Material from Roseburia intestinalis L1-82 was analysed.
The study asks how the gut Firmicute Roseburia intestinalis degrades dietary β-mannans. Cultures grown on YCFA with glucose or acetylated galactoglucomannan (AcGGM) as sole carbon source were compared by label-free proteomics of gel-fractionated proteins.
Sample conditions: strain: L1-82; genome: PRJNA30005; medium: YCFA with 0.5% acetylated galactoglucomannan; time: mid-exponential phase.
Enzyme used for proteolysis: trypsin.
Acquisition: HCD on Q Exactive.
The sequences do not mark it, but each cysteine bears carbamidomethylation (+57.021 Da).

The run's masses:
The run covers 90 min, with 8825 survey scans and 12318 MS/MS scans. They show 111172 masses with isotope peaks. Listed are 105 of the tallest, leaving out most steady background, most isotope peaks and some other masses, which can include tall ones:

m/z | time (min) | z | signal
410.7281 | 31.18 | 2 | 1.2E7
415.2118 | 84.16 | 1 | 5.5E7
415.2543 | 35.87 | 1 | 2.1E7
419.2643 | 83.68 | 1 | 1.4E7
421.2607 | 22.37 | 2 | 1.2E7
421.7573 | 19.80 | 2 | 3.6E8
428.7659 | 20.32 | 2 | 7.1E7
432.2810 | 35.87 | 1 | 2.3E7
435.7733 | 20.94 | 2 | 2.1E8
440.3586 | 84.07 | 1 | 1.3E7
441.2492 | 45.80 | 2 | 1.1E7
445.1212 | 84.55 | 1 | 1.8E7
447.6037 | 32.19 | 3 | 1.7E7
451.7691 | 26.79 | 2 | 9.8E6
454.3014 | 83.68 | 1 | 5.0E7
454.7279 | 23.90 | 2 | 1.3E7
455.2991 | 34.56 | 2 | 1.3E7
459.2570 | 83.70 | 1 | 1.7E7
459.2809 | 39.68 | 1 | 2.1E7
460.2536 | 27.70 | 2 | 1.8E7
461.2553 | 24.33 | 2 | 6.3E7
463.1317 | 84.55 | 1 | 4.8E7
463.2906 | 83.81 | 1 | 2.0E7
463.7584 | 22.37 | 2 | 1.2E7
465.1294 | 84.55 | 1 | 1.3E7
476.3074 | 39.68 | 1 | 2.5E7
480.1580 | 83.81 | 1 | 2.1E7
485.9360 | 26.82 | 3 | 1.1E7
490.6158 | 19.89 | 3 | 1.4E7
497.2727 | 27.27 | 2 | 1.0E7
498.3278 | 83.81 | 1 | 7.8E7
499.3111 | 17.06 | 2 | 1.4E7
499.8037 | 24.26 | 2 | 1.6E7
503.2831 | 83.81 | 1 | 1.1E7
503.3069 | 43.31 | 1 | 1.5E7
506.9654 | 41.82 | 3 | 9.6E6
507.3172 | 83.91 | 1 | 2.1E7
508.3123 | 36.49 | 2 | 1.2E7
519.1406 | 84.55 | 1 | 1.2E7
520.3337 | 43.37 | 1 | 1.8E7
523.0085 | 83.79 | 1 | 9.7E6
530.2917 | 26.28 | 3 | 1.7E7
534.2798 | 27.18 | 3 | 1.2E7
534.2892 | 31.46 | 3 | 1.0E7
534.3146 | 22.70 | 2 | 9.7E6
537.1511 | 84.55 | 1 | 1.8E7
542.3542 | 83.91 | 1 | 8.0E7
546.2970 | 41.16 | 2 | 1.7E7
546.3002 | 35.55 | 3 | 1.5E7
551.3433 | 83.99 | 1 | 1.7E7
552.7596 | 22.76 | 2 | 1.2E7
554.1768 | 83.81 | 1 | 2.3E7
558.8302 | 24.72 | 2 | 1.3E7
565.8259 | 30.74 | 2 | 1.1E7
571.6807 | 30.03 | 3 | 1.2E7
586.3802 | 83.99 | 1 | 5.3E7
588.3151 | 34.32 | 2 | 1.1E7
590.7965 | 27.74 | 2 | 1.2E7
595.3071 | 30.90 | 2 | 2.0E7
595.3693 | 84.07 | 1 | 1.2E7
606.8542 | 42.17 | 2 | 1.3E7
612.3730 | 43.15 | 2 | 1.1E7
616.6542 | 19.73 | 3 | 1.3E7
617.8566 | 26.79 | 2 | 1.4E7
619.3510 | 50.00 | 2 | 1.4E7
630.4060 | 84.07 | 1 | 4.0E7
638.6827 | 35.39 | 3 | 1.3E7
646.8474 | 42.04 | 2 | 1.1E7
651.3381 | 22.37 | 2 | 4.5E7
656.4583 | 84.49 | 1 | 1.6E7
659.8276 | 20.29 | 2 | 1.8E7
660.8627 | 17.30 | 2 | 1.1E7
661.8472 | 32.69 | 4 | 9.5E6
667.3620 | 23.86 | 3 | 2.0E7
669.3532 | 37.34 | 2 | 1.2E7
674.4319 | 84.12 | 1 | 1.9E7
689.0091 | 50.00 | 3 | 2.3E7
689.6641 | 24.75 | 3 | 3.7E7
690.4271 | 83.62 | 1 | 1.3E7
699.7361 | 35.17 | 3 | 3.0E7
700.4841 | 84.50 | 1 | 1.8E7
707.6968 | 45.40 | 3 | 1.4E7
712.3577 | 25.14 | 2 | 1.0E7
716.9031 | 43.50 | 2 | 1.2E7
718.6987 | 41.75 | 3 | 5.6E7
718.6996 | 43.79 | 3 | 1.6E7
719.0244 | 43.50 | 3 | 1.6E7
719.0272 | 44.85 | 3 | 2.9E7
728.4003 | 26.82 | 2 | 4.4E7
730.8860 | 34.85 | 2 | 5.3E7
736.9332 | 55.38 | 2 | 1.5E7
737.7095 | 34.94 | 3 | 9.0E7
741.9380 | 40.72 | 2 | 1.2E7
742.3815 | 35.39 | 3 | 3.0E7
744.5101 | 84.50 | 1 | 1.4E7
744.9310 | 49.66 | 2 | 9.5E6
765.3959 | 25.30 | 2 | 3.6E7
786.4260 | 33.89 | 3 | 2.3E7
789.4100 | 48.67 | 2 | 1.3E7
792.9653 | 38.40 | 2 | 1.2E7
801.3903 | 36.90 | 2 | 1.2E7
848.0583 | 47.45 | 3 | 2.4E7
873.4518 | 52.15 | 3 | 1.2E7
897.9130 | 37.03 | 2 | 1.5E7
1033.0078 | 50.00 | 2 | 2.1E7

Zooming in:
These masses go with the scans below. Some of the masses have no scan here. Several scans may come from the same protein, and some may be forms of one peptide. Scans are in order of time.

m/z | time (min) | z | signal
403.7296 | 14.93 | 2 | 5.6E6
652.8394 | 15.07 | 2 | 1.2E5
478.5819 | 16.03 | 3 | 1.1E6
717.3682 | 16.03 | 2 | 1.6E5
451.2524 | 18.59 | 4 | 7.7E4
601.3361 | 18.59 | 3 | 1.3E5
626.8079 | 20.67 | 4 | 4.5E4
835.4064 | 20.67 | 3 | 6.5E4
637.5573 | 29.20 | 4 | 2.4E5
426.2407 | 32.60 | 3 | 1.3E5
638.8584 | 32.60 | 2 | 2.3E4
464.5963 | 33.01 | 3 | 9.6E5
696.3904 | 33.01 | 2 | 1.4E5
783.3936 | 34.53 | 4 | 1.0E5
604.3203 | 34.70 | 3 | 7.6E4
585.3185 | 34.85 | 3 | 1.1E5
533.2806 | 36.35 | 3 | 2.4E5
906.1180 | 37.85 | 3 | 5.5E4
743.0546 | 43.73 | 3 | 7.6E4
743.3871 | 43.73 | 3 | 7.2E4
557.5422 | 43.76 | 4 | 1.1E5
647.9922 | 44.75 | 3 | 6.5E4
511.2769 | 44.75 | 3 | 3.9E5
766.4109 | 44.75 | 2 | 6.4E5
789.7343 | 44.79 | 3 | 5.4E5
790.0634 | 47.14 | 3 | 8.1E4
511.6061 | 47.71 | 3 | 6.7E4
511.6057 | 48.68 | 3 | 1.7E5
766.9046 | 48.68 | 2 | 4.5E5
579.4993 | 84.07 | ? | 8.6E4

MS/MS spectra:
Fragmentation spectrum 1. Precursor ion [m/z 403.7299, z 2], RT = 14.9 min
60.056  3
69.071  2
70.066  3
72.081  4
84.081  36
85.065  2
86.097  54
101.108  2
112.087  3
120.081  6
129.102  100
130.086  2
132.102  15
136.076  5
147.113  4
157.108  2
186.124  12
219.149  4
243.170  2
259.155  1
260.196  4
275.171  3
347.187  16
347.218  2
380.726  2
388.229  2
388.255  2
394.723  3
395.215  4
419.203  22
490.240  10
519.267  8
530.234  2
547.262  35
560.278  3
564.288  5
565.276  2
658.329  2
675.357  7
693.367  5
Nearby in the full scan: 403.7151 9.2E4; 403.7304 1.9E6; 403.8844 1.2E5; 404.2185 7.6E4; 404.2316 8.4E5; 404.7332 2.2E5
Fragment matches: no ion series assigned
ID: unassigned

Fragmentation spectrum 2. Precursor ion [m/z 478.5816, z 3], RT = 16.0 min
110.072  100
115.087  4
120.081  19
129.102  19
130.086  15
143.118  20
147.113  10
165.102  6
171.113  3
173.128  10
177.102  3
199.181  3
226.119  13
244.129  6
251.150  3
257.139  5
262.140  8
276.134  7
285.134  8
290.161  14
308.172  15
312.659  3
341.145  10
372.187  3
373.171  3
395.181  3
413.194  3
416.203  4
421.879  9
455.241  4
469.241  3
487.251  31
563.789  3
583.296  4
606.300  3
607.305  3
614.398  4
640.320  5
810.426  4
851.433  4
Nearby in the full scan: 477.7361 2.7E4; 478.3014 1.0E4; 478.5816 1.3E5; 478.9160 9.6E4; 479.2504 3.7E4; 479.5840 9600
Fragment matches:
- y1 +K, 147.113
- y2 +D, 262.140
- y4 +PQ, 487.251
- y4^2+, 244.129
- y5^2+ +H, 312.659
- y7 +IN, 851.433
- y9^2+ +FQ, 563.789
- y10^3+ +H, 421.879
- b2 +GL, 171.113
- b3 +H, 308.172
- b4 +F, 455.241
- b5 +Q, 583.296
- b7 +IN, 810.426
- y1-H2O, 129.102
- y1-NH3, 130.086
- y3-H2O, 372.187
- y3-NH3, 373.171
- y4-H2O, 469.241
- y5-H2O, 606.300
- b3-H2O, 290.161
- a2, 143.118
- internal PQ, 226.119
- internal LH, 251.150
- internal HF-CO, 257.139
- internal FQ, 276.134
- internal HF, 285.134
- internal PQD, 341.145
- internal HFQ, 413.194
- H immonium, 110.072
- F immonium, 120.081
ID: GLHFQINHPQDK
Certainty: confident
Protein: dTDP-4-dehydrorhamnose 3,5-epimerase (rfbC, C7G9J8)

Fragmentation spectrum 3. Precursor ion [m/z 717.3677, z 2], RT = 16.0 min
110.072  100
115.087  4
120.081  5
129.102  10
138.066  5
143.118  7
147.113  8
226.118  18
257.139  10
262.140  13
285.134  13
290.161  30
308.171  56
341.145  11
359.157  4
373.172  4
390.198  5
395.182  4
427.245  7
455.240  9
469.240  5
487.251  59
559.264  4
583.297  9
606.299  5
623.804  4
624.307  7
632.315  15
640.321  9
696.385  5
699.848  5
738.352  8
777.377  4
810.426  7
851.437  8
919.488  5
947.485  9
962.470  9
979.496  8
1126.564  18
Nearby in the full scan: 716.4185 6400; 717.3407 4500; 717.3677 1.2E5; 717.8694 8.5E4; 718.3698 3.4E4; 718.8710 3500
Same neutral mass as scan 2, in a different charge state and at about the same time. Recurring here: that scan's b3, b4, b5, b7, y1, y2, y4 and y7.
Fragment matches:
- y1 +K, 147.113
- y2 +D, 262.140
- y3 +Q, 390.198
- y4 +P, 487.251
- y5 +H, 624.307
- y6 +N, 738.352
- y7 +I, 851.437
- y8 +Q, 979.496
- y9 +F, 1126.564
- y10^2+ +H, 632.315
- b3 +GLH, 308.171
- b4 +F, 455.240
- b5 +Q, 583.297
- b6 +I, 696.385
- b7 +N, 810.426
- b8 +H, 947.485
- y1-H2O, 129.102
- y3-NH3, 373.172
- y4-H2O, 469.240
- y5-H2O, 606.299
- y8-NH3, 962.470
- y10-NH3^2+, 623.804
- b3-H2O, 290.161
- a2, 143.118
- a4, 427.245
- a8, 919.488
- internal PQ, 226.118
- internal HF-CO, 257.139
- internal HF, 285.134
- internal PQD, 341.145
- H immonium, 110.072
- F immonium, 120.081
ID: GLHFQINHPQDK
Certainty: confident
Protein: dTDP-4-dehydrorhamnose 3,5-epimerase (rfbC, C7G9J8)

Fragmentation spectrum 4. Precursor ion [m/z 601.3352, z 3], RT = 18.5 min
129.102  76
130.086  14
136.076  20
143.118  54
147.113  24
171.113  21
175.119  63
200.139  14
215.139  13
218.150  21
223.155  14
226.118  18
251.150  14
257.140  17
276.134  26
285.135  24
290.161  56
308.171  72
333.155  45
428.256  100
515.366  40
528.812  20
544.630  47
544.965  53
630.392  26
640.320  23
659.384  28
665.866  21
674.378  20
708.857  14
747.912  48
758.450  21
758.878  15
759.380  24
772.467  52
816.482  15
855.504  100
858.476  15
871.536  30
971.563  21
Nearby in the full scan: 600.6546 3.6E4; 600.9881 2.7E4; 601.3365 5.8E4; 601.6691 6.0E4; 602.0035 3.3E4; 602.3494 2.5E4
Against scan 2, the neutral mass is about 368.26 Da heavier. Shared peaks include scan 2's b2 and b3. Shifted by that mass, divided by the ion's charge: that scan's y1 to 515.366 (y4 here), y2 to 630.392 (y5 here), y4 to 855.504 (y7 here), y4^2+ to 428.256 (y7^2+ here), y9^2+ to 747.912 (y12^2+ here).
Fragment matches:
- y1 +R, 175.119
- y4 +KLV, 515.366
- y5 +D, 630.392
- y6 +Q, 758.450
- y7 +P, 855.504
- y7^2+, 428.256
- y11^2+, 674.378
- y12^2+ +F, 747.912
- y13^3+ +H, 544.630
- b2 +GL, 171.113
- b3 +H, 308.171
- y11-NH3^2+, 665.866
- b3-H2O, 290.161
- a2, 143.118
- internal LH-CO, 223.155
- internal PQ, 226.118
- internal LH, 251.150
- internal HF-CO, 257.140
- internal FQ, 276.134
- internal HF, 285.135
- y13^3+ isotope, 544.965
ID: GLHFQINHPQDKLVR
Certainty: confident
Protein: dTDP-4-dehydrorhamnose 3,5-epimerase (rfbC, C7G9J8)

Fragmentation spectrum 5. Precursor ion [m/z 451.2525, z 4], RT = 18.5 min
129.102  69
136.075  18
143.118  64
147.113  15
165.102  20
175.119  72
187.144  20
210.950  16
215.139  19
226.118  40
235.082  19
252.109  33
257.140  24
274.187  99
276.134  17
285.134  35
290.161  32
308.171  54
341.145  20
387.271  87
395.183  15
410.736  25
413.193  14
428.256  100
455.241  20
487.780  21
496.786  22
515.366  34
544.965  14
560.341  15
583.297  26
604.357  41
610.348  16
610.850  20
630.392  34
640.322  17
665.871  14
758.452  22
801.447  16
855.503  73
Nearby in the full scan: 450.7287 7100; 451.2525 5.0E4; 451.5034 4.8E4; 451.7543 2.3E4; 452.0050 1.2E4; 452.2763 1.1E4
Same neutral mass as scan 4, at another charge and at about the same time. The peaks in common include that scan's b3, y1, y4, y5, y6, y7 and y7^2+.
Fragment matches:
- y1 +R, 175.119
- y2 +V, 274.187
- y3 +L, 387.271
- y4 +K, 515.366
- y5 +D, 630.392
- y6 +Q, 758.452
- y7 +P, 855.503
- y7^2+, 428.256
- y8^2+ +H, 496.786
- y10^2+ +IN, 610.348
- b3 +GLH, 308.171
- b4 +F, 455.241
- b5 +Q, 583.297
- y8-H2O^2+, 487.780
- b3-H2O, 290.161
- a2, 143.118
- internal PQ, 226.118
- internal NH, 252.109
- internal HF-CO, 257.140
- internal FQ, 276.134
- internal HF, 285.134
- internal PQD, 341.145
- internal HFQ, 413.193
- y10^2+ isotope, 610.850
ID: GLHFQINHPQDKLVR
Certainty: confident
Protein: dTDP-4-dehydrorhamnose 3,5-epimerase (rfbC, C7G9J8)

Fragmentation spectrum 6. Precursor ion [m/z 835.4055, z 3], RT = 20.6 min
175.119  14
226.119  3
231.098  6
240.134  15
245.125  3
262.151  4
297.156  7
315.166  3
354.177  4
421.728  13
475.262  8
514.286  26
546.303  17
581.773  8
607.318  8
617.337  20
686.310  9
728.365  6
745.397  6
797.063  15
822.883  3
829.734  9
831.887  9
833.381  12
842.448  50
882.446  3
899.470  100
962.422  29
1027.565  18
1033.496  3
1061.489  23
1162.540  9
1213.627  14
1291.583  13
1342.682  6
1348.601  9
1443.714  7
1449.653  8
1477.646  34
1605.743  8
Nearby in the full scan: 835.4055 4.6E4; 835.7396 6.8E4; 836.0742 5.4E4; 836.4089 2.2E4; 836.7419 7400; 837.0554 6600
Fragment matches:
- y1 +R, 175.119
- y2 +S, 262.151
- y4 +NV, 475.262
- y5 +A, 546.303
- y6 +A, 617.337
- y7 +Q, 745.397
- y8 +P, 842.448
- y8^2+, 421.728
- y9 +G, 899.470
- y10 +K, 1027.565
- y10^2+, 514.286
- y12 +GE, 1213.627
- y12^2+, 607.318
- y13 +E, 1342.682
- y14 +T, 1443.714
- y22^3+, 797.063
- b6, 686.310
- b7 +F, 833.381
- b8 +E, 962.422
- b9 +V, 1061.489
- b10 +T, 1162.540
- b10^2+, 581.773
- b11 +E, 1291.583
- b12 +G, 1348.601
- b13 +E, 1477.646
- b14 +K, 1605.743
- b15^2+ +G, 831.887
- y2-NH3, 245.125
- y7-NH3, 728.365
- y9-NH3, 882.446
- b15-H2O^2+, 822.883
- a9, 1033.496
- a13, 1449.653
- precursor-NH3^3+, 829.734
- internal PQ, 226.119
- internal TE, 231.098
- internal PQA, 297.156
- internal GEK, 315.166
- internal GPQA, 354.177
ID: DGERVEFEVTEGEKGPQAANVSR
Certainty: confident
Protein: Cold shock protein CspA (cspA, C7GAG9)

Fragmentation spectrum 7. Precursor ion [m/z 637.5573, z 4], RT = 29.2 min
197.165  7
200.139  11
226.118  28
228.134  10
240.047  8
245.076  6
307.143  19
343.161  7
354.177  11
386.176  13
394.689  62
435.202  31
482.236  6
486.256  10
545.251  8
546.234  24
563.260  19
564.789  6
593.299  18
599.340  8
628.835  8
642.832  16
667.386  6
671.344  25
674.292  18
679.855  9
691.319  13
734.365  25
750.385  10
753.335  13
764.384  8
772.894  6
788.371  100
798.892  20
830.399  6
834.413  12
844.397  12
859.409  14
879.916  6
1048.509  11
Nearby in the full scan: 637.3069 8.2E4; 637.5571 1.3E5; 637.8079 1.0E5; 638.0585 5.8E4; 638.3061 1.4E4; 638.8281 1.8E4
Fragment matches: no ion series assigned
ID: unassigned

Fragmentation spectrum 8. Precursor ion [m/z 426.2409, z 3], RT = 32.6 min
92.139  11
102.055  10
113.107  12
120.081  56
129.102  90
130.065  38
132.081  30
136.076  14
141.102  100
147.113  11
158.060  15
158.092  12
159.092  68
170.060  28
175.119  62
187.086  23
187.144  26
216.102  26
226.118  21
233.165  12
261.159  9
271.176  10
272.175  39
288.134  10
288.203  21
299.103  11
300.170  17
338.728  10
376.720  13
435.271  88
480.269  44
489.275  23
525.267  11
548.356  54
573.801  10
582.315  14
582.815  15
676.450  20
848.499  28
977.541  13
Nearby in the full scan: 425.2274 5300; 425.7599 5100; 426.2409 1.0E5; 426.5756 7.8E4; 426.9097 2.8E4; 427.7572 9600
Fragment matches:
- y1 +R, 175.119
- y2 +L, 288.203
- y3 +F, 435.271
- y4 +I, 548.356
- y5 +K, 676.450
- y5^2+, 338.728
- y7 +GD, 848.499
- y8 +E, 977.541
- y8^2+, 489.275
- y9^2+ +W, 582.315
- b2 +LW, 300.170
- y1-NH3, 158.092
- y2-NH3, 271.176
- y8-H2O^2+, 480.269
- y9-NH3^2+, 573.801
- a2, 272.175
- internal IF-CO, 233.165
- internal IF, 261.159
- E immonium, 102.055
- F immonium, 120.081
- W immonium, 159.092
- y9^2+ isotope, 582.815
ID: LWEGDKIFLR
Certainty: confident
Protein: 8-oxo-dGTP diphosphatase (mutX, C7GE04)

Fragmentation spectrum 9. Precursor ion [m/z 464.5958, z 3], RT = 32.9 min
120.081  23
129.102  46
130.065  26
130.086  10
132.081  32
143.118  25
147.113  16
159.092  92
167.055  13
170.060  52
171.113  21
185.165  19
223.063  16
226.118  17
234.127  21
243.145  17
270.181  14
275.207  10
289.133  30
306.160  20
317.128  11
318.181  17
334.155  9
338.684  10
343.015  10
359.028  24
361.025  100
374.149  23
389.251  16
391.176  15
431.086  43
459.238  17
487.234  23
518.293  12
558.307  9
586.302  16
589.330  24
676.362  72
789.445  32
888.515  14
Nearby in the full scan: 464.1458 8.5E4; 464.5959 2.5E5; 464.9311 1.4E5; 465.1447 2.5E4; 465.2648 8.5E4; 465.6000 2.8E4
Fragment matches:
- y1 +K, 147.113
- y2 +K, 275.207
- y3 +N, 389.251
- y4 +E, 518.293
- y5 +A, 589.330
- y6 +S, 676.362
- y6^2+, 338.684
- y7 +L, 789.445
- y8 +V, 888.515
- b2 +WF, 334.155
- b3 +G, 391.176
- y1-H2O, 129.102
- y1-NH3, 130.086
- a2, 306.160
- internal GIV, 270.181
- internal FGI, 318.181
- F immonium, 120.081
- W immonium, 159.092
ID: WFGIVLSAENKK
Certainty: confident
Protein: dTDP-4-dehydrorhamnose 3,5-epimerase (rfbC, C7G9J8)

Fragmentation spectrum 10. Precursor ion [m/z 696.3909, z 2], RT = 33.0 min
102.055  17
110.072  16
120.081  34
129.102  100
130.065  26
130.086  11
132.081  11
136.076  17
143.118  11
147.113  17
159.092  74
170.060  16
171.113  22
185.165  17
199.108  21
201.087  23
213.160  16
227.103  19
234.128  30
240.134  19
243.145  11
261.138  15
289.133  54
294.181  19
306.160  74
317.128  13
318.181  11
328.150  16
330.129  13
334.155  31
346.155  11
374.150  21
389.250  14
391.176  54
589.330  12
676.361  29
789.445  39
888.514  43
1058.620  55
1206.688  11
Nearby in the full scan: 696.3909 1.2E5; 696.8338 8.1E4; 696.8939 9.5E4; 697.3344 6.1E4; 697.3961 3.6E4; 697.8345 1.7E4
Same neutral mass as scan 9, at another charge and at about the same time. Shared peaks include scan 9's b2, b3, y1, y3, y5, y6, y7 and y8.
Fragment matches:
- y1 +K, 147.113
- y3 +NK, 389.250
- y5 +AE, 589.330
- y6 +S, 676.361
- y7 +L, 789.445
- y8 +V, 888.514
- y10 +GI, 1058.620
- b2 +WF, 334.155
- b3 +G, 391.176
- y1-H2O, 129.102
- y1-NH3, 130.086
- a2, 306.160
- internal GI-CO, 143.118
- internal GI, 171.113
- internal IV-CO, 185.165
- internal AE, 201.087
- internal IV, 213.160
- internal NK, 243.145
- internal FGI, 318.181
- E immonium, 102.055
- F immonium, 120.081
- W immonium, 159.092
ID: WFGIVLSAENKK
Certainty: confident
Protein: dTDP-4-dehydrorhamnose 3,5-epimerase (rfbC, C7G9J8)

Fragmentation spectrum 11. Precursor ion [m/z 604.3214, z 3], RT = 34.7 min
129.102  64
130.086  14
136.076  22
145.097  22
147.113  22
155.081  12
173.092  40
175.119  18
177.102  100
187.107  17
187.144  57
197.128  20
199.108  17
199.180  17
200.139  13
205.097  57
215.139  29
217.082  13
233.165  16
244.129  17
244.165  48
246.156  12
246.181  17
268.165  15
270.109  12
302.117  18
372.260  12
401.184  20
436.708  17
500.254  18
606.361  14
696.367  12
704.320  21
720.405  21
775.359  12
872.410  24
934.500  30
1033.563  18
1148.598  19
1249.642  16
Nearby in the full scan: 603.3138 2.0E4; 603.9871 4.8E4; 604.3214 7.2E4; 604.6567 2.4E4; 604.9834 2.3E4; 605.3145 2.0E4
Fragment matches:
- y1 +K, 147.113
- y2 +P, 244.165
- y3 +K, 372.260
- y5 +FS, 606.361
- y6 +N, 720.405
- y8 +DV, 934.500
- y9 +V, 1033.563
- y10 +D, 1148.598
- y11 +T, 1249.642
- y13^2+ +AA, 696.367
- b2 +GF, 205.097
- y1-H2O, 129.102
- y1-NH3, 130.086
- a2, 177.102
- internal TAA, 244.129
ID: GFLTAATDVDVNFSKPK isolated at M+1
Certainty: confident
Protein: Aconitase domain protein (ROSINTL182_05260, C7G5V1)

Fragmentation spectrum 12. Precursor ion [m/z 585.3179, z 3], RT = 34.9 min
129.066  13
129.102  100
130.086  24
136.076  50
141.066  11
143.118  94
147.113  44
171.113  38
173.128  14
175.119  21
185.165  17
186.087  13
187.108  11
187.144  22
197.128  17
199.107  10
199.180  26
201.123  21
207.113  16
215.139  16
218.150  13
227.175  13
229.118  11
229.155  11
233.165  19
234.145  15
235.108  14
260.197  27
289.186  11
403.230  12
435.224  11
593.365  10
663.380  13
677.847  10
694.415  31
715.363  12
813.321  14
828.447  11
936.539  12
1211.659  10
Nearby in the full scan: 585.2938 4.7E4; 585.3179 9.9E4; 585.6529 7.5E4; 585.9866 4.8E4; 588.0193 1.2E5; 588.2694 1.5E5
Fragment matches:
- y1 +K, 147.113
- y2 +I, 260.197
- y5 +AYV, 593.365
- y6 +T, 694.415
- y8 +EI, 936.539
- y10 +QF, 1211.659
- b2 +AV, 171.113
- y1-H2O, 129.102
- y1-NH3, 130.086
- a2, 143.118
- internal TAYV, 435.224
- Y immonium, 136.076
ID: AVEDKQFEITAYVIK
Certainty: confident
Protein: Aconitase domain protein (ROSINTL182_05260, C7G5V1)

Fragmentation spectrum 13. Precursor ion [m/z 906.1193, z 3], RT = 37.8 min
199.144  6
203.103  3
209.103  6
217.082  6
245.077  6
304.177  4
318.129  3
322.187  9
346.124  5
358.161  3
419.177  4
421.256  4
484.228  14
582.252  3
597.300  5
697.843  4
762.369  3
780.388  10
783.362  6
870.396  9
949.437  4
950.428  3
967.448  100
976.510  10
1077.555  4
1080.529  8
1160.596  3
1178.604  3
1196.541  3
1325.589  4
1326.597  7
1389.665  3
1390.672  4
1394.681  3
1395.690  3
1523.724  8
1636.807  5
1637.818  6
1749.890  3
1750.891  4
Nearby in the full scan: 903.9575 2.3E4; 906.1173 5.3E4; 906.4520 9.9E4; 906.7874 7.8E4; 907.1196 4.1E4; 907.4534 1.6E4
Fragment matches:
- y2 +FR, 322.187
- y5 +TSS, 597.300
- y7 +GE, 783.362
- y8 +S, 870.396
- y9 +P, 967.448
- y9^2+, 484.228
- y10 +I, 1080.529
- b2 +VV, 199.144
- b7, 780.388
- b9 +PV, 976.510
- b10 +T, 1077.555
- b11 +T, 1178.604
- b13 +TD, 1394.681
- b13^2+, 697.843
- b14 +E, 1523.724
- b14^2+, 762.369
- b15 +L, 1636.807
- b16 +I, 1749.890
- y2-H2O, 304.177
- y9-H2O, 949.437
- y9-NH3, 950.428
- b11-H2O, 1160.596
- internal TT, 203.103
- internal SE, 217.082
- internal DE, 245.077
- internal TTD, 318.129
- internal TDE, 346.124
- internal DEL, 358.161
- internal TTTD, 419.177
- b13 isotope, 1395.690
- b15 isotope, 1637.818
- b16 isotope, 1750.891
ID: VVSEIHDPVTTTDELIPSGETSSFR
Certainty: confident
Protein: Aconitase domain protein (ROSINTL182_05260, C7G5V1)

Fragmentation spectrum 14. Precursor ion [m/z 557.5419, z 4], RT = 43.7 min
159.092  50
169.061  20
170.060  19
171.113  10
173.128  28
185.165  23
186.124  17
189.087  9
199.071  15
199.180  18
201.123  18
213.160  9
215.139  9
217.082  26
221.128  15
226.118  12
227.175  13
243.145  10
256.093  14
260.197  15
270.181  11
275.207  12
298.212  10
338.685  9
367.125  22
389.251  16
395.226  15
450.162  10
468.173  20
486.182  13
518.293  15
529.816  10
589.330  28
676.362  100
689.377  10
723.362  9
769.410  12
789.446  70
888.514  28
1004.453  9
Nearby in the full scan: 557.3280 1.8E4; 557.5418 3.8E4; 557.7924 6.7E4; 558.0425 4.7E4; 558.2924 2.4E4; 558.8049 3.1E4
Compared with scan 10, the neutral mass is about 835.37 Da heavier. The peaks in common include scan 10's y3, y5, y6, y7 and y8.
Fragment matches:
- y2 +KK, 275.207
- y3 +N, 389.251
- y4 +E, 518.293
- y5 +A, 589.330
- y6 +S, 676.362
- y6^2+, 338.685
- y7 +L, 789.446
- y7^2+, 395.226
- y8 +V, 888.514
- y10^2+ +GI, 529.816
- b2-H2O, 169.061
- b3-H2O, 256.093
- b5-H2O, 486.182
- b9-H2O, 1004.453
- internal GI, 171.113
- internal LS-CO, 173.128
- internal IV-CO, 185.165
- internal GK, 186.124
- internal SE-CO, 189.087
- internal SE-H2O, 199.071
- internal LS, 201.123
- internal IV, 213.160
- internal SE, 217.082
- internal NK, 243.145
- internal GIV, 270.181
- W immonium, 159.092
ID: EGSETFGKWFGIVLSAENKK
Certainty: fairly confident
Protein: dTDP-4-dehydrorhamnose 3,5-epimerase (rfbC, C7G9J8)

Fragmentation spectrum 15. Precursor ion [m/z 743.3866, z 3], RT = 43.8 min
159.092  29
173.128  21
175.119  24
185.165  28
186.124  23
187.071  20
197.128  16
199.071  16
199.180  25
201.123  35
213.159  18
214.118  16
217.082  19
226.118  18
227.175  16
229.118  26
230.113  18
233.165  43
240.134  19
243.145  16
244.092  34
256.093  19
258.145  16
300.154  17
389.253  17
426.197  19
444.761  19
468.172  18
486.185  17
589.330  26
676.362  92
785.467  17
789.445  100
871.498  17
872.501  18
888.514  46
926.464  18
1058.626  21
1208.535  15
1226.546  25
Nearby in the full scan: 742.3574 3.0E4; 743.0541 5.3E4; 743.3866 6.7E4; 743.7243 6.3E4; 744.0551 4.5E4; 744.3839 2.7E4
Fragment matches:
- y3 +NKK, 389.253
- y5 +AE, 589.330
- y6 +S, 676.362
- y7 +L, 789.445
- y8 +V, 888.514
- y8^2+, 444.761
- y10 +GI, 1058.626
- b2 +EG, 187.071
- b11, 1226.546
- b3-H2O, 256.093
- b5-H2O, 486.185
- b11-H2O, 1208.535
- internal LS-CO, 173.128
- internal IV-CO, 185.165
- internal GK, 186.124
- internal SE-H2O, 199.071
- internal LS, 201.123
- internal IV, 213.159
- internal SE, 217.082
- internal NK, 243.145
- internal EN, 244.092
- W immonium, 159.092
ID: EGSETFGKWFGIVLSAENKK isolated at M+1
Certainty: fairly confident
Protein: dTDP-4-dehydrorhamnose 3,5-epimerase (rfbC, C7G9J8)

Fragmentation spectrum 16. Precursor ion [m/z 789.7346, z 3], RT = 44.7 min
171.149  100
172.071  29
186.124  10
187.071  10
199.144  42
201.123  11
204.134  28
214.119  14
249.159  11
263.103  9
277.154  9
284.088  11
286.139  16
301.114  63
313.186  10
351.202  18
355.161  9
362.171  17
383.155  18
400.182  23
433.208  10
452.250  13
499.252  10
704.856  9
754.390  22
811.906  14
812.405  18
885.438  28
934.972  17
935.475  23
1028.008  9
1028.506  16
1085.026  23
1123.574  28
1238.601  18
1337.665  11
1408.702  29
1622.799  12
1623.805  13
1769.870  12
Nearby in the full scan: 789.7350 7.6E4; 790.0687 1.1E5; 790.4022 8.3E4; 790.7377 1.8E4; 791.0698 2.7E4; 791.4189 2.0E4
Fragment matches:
- y2 +GK, 204.134
- y3 +F, 351.202
- y4 +T, 452.250
- y10, 1123.574
- y11 +D, 1238.601
- y12 +V, 1337.665
- y13 +A, 1408.702
- y13^2+, 704.856
- y14^2+ +V, 754.390
- y15 +D, 1622.799
- y15^2+, 811.906
- y16 +F, 1769.870
- y16^2+, 885.438
- y17^2+ +V, 934.972
- y19^2+ +GE, 1028.008
- y20^2+ +N, 1085.026
- b2 +VV, 199.144
- b3 +N, 313.186
- b5 +GE, 499.252
- y2-H2O, 186.124
- a2, 171.149
- internal NG, 172.071
- internal GE, 187.071
- internal VN, 214.119
- internal FD, 263.103
- internal GEV, 286.139
- internal NGE, 301.114
- internal VFD, 362.171
- internal VNGE, 400.182
- internal GEVF, 433.208
- y15^2+ isotope, 812.405
- y17^2+ isotope, 935.475
- y19^2+ isotope, 1028.506
- y15 isotope, 1623.805
ID: VVNGEVFDVAVDLREGSETFGK
Certainty: confident
Protein: dTDP-4-dehydrorhamnose 3,5-epimerase (rfbC, C7G9J8)

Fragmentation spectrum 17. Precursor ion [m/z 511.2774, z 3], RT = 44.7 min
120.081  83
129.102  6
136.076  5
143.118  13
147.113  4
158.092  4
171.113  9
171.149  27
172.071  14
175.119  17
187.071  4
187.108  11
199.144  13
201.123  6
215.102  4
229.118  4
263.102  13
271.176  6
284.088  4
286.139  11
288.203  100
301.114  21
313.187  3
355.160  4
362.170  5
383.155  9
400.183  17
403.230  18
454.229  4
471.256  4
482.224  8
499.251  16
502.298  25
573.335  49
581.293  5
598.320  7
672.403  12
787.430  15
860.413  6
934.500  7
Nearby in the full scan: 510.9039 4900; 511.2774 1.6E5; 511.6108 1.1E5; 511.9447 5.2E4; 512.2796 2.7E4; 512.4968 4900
Relative to scan 16, the neutral mass is about 835.37 Da lighter. Recurring here: that scan's b2, b3 and b5. Shifted by that mass: that scan's y10 to 288.203 (y2 here), y11 to 403.230 (y3 here), y12 to 502.298 (y4 here), y13 to 573.335 (y5 here), y15 to 787.430 (y7 here).
Fragment matches:
- y1 +R, 175.119
- y2 +L, 288.203
- y3 +D, 403.230
- y4 +V, 502.298
- y5 +A, 573.335
- y6 +V, 672.403
- y7 +D, 787.430
- y8 +F, 934.500
- b2 +VV, 199.144
- b3 +N, 313.187
- b5 +GE, 499.251
- b6 +V, 598.320
- b8 +FD, 860.413
- y1-NH3, 158.092
- y2-NH3, 271.176
- b5-NH3, 482.224
- b6-NH3, 581.293
- a2, 171.149
- a5, 471.256
- internal VA-CO, 143.118
- internal VA, 171.113
- internal NG, 172.071
- internal GE, 187.071
- internal DV-CO, 187.108
- internal EV-CO, 201.123
- internal DV, 215.102
- internal EV, 229.118
- internal FD, 263.102
- internal GEV, 286.139
- internal NGE, 301.114
- internal VFD, 362.170
- internal VNGE, 400.183
- F immonium, 120.081
ID: VVNGEVFDVAVDLR
Certainty: confident
Protein: dTDP-4-dehydrorhamnose 3,5-epimerase (rfbC, C7G9J8)

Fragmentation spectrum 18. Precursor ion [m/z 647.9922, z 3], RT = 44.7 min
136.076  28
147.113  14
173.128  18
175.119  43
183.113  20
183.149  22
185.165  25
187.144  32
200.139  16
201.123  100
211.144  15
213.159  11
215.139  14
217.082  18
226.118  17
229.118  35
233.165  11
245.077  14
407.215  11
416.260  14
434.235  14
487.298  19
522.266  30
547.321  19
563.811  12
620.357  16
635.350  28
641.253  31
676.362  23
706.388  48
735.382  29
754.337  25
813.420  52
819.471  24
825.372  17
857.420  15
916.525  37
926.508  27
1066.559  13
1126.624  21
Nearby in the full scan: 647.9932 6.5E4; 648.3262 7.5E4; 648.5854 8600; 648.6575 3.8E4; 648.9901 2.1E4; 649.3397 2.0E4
Fragment matches:
- y1 +R, 175.119
- y4 +FAE, 522.266
- y5 +L, 635.350
- y6 +A, 706.388
- y7 +L, 819.471
- y8 +P, 916.525
- b2 +TD, 217.082
- b6, 641.253
- b7 +I, 754.337
- b8 +A, 825.372
ID: TDHTDAIANSPLALFAER
Certainty: confident
Protein: Nodulation protein Z (NodZ) (RIL182_03236, A0AAQ2Z8R1)

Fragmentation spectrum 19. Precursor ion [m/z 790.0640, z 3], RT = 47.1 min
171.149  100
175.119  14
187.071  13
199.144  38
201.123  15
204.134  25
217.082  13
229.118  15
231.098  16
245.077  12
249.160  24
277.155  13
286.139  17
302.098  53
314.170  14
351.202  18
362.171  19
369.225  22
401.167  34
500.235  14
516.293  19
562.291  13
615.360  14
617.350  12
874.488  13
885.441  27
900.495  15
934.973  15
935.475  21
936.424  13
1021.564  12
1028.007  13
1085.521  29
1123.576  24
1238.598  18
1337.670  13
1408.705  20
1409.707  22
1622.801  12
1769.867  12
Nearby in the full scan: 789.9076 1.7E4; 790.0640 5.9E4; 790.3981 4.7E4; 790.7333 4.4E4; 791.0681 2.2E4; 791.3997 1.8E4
Relative to scan 16, this peptide measures about 0.99 Da heavier. The peaks in common include that scan's y11, y12, y13, y15, y16, y16^2+, y17^2+ and y19^2+. Moved by the same mass, divided by the ion's charge: that scan's b3 to 314.170, b5 to 500.235, y20^2+ to 1085.521.
Fragment matches:
- y2 +GK, 204.134
- y3 +F, 351.202
- y10, 1123.576
- y10^2+, 562.291
- y11 +D, 1238.598
- y12 +V, 1337.670
- y13 +A, 1408.705
- y15 +DV, 1622.801
- y16 +F, 1769.867
- y16^2+, 885.441
- y17^2+ +V, 934.973
- y19^2+ +GE, 1028.007
- y20^2+ +N(deam), 1085.521
- b2 +VV, 199.144
- b3 +N(deam), 314.170
- b5 +GE, 500.235
- a2, 171.149
- internal GE, 187.071
- internal EV-CO, 201.123
- internal SE, 217.082
- internal EV, 229.118
- internal ET, 231.098
- internal GEV, 286.139
- internal N(deam)GE, 302.098
- internal VFD, 362.171
- internal VN(deam)GE, 401.167
- y17^2+ isotope, 935.475
- y13 isotope, 1409.707
ID: VVN(deam)GEVFDVAVDLREGSETFGK
Certainty: confident
Protein: dTDP-4-dehydrorhamnose 3,5-epimerase (rfbC, C7G9J8)

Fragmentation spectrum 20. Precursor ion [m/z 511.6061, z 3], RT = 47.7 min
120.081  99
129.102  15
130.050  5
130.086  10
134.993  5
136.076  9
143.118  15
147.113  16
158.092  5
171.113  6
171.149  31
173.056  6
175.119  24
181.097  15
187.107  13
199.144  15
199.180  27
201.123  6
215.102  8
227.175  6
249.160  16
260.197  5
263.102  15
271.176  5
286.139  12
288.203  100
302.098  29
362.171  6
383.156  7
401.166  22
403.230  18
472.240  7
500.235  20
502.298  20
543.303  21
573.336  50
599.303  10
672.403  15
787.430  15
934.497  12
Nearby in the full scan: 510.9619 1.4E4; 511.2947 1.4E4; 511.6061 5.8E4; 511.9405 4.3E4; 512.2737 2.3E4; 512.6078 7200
Against scan 17, this peptide measures about 0.99 Da heavier. The peaks in common include scan 17's y1, y2, y3, y4, y5, y6, y7 and y8. Shifted by that mass: that scan's b5 to 500.235, b6 to 599.303.
Fragment matches:
- y1 +R, 175.119
- y2 +L, 288.203
- y3 +D, 403.230
- y4 +V, 502.298
- y5 +A, 573.336
- y6 +V, 672.403
- y7 +D, 787.430
- y8 +F, 934.497
- b2 +VV, 199.144
- b5 +N(deam)GE, 500.235
- b6 +V, 599.303
- y1-NH3, 158.092
- y2-NH3, 271.176
- a2, 171.149
- a5, 472.240
- internal VA-CO, 143.118
- internal VA, 171.113
- internal N(deam)G, 173.056
- internal VN(deam)-CO, 187.107
- internal VN(deam), 215.102
- internal FD, 263.102
- internal GEV, 286.139
- internal N(deam)GE, 302.098
- internal VFD, 362.171
- internal VN(deam)GE, 401.166
- F immonium, 120.081
ID: VVN(deam)GEVFDVAVDLR
Certainty: fairly confident
Protein: dTDP-4-dehydrorhamnose 3,5-epimerase (rfbC, C7G9J8)

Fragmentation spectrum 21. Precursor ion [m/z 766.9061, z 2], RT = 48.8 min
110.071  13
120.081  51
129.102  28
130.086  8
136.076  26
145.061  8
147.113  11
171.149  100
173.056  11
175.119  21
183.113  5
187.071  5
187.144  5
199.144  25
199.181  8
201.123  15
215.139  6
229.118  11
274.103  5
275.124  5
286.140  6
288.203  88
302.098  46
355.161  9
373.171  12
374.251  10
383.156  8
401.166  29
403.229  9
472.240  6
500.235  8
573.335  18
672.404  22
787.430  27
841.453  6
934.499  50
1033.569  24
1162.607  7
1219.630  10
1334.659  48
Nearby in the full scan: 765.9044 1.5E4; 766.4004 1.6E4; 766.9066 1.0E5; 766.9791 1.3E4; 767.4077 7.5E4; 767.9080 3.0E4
The same neutral mass as scan 20, in a different charge state. Recurring here: scan 20's b5, y1, y2, y3, y5, y6, y7 and y8.
Fragment matches:
- y1 +R, 175.119
- y2 +L, 288.203
- y3 +D, 403.229
- y5 +AV, 573.335
- y6 +V, 672.404
- y7 +D, 787.430
- y8 +F, 934.499
- y9 +V, 1033.569
- y10 +E, 1162.607
- y11 +G, 1219.630
- y12 +N(deam), 1334.659
- b2 +VV, 199.144
- b5 +N(deam)GE, 500.235
- a2, 171.149
- a5, 472.240
- internal N(deam)G-CO, 145.061
- internal N(deam)G, 173.056
- internal GE, 187.071
- internal EV-CO, 201.123
- internal EV, 229.118
- internal GEV, 286.140
- internal N(deam)GE, 302.098
- internal VN(deam)GE, 401.166
- F immonium, 120.081
ID: VVN(deam)GEVFDVAVDLR
Certainty: confident
Protein: dTDP-4-dehydrorhamnose 3,5-epimerase (rfbC, C7G9J8)

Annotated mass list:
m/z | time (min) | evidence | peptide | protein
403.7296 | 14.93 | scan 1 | unknown | -
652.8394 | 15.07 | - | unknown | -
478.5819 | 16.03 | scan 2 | GLHFQINHPQDK | rfbC
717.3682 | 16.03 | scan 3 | GLHFQINHPQDK | rfbC
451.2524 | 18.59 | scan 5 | GLHFQINHPQDKLVR | rfbC
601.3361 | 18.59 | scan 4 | GLHFQINHPQDKLVR | rfbC
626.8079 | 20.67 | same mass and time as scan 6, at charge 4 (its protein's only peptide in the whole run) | DGERVEFEVTEGEKGPQAANVSR | cspA (rests on one peptide)
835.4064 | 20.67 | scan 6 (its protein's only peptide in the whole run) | DGERVEFEVTEGEKGPQAANVSR | cspA (rests on one peptide)
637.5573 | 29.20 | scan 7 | unknown | -
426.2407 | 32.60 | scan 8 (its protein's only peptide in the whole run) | LWEGDKIFLR | mutX (rests on one peptide)
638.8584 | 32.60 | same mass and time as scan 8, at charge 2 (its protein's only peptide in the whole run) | LWEGDKIFLR | mutX (rests on one peptide)
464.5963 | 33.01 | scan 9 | WFGIVLSAENKK | rfbC
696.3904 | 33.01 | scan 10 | WFGIVLSAENKK | rfbC
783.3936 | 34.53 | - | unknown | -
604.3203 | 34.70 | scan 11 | GFLTAATDVDVNFSKPK isolated at M+1 | Aconitase domain protein (C7G5V1)
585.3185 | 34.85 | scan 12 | AVEDKQFEITAYVIK | Aconitase domain protein (C7G5V1)
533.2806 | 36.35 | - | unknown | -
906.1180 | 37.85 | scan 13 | VVSEIHDPVTTTDELIPSGETSSFR | Aconitase domain protein (C7G5V1)
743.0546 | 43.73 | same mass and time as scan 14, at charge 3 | EGSETFGKWFGIVLSAENKK | rfbC
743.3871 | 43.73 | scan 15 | EGSETFGKWFGIVLSAENKK isolated at M+1 | rfbC
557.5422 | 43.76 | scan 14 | EGSETFGKWFGIVLSAENKK | rfbC
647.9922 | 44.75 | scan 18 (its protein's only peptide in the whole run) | TDHTDAIANSPLALFAER | Nodulation protein Z (NodZ) (A0AAQ2Z8R1) (rests on one peptide)
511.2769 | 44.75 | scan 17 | VVNGEVFDVAVDLR | rfbC
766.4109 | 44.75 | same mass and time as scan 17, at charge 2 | VVNGEVFDVAVDLR | rfbC
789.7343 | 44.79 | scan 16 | VVNGEVFDVAVDLREGSETFGK | rfbC
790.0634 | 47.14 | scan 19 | VVN(deam)GEVFDVAVDLREGSETFGK | rfbC
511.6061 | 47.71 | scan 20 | VVN(deam)GEVFDVAVDLR | rfbC
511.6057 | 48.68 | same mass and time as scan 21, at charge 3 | VVN(deam)GEVFDVAVDLR | rfbC
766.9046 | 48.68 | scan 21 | VVN(deam)GEVFDVAVDLR | rfbC
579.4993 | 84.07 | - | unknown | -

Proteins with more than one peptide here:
- Scans 2, 3, 4, 5, 9, 10, 14, 15, 16, 17, 19, 20 and 21: 6 peptides of dTDP-4-dehydrorhamnose 3,5-epimerase (rfbC, C7G9J8). These scans cover residues 64-112 of its 194 residues.
- Scans 11, 12 and 13: 3 peptides of Aconitase domain protein (ROSINTL182_05260, C7G5V1). These scans cover residues 493-509, 557-581 and 728-742 of its 775 residues.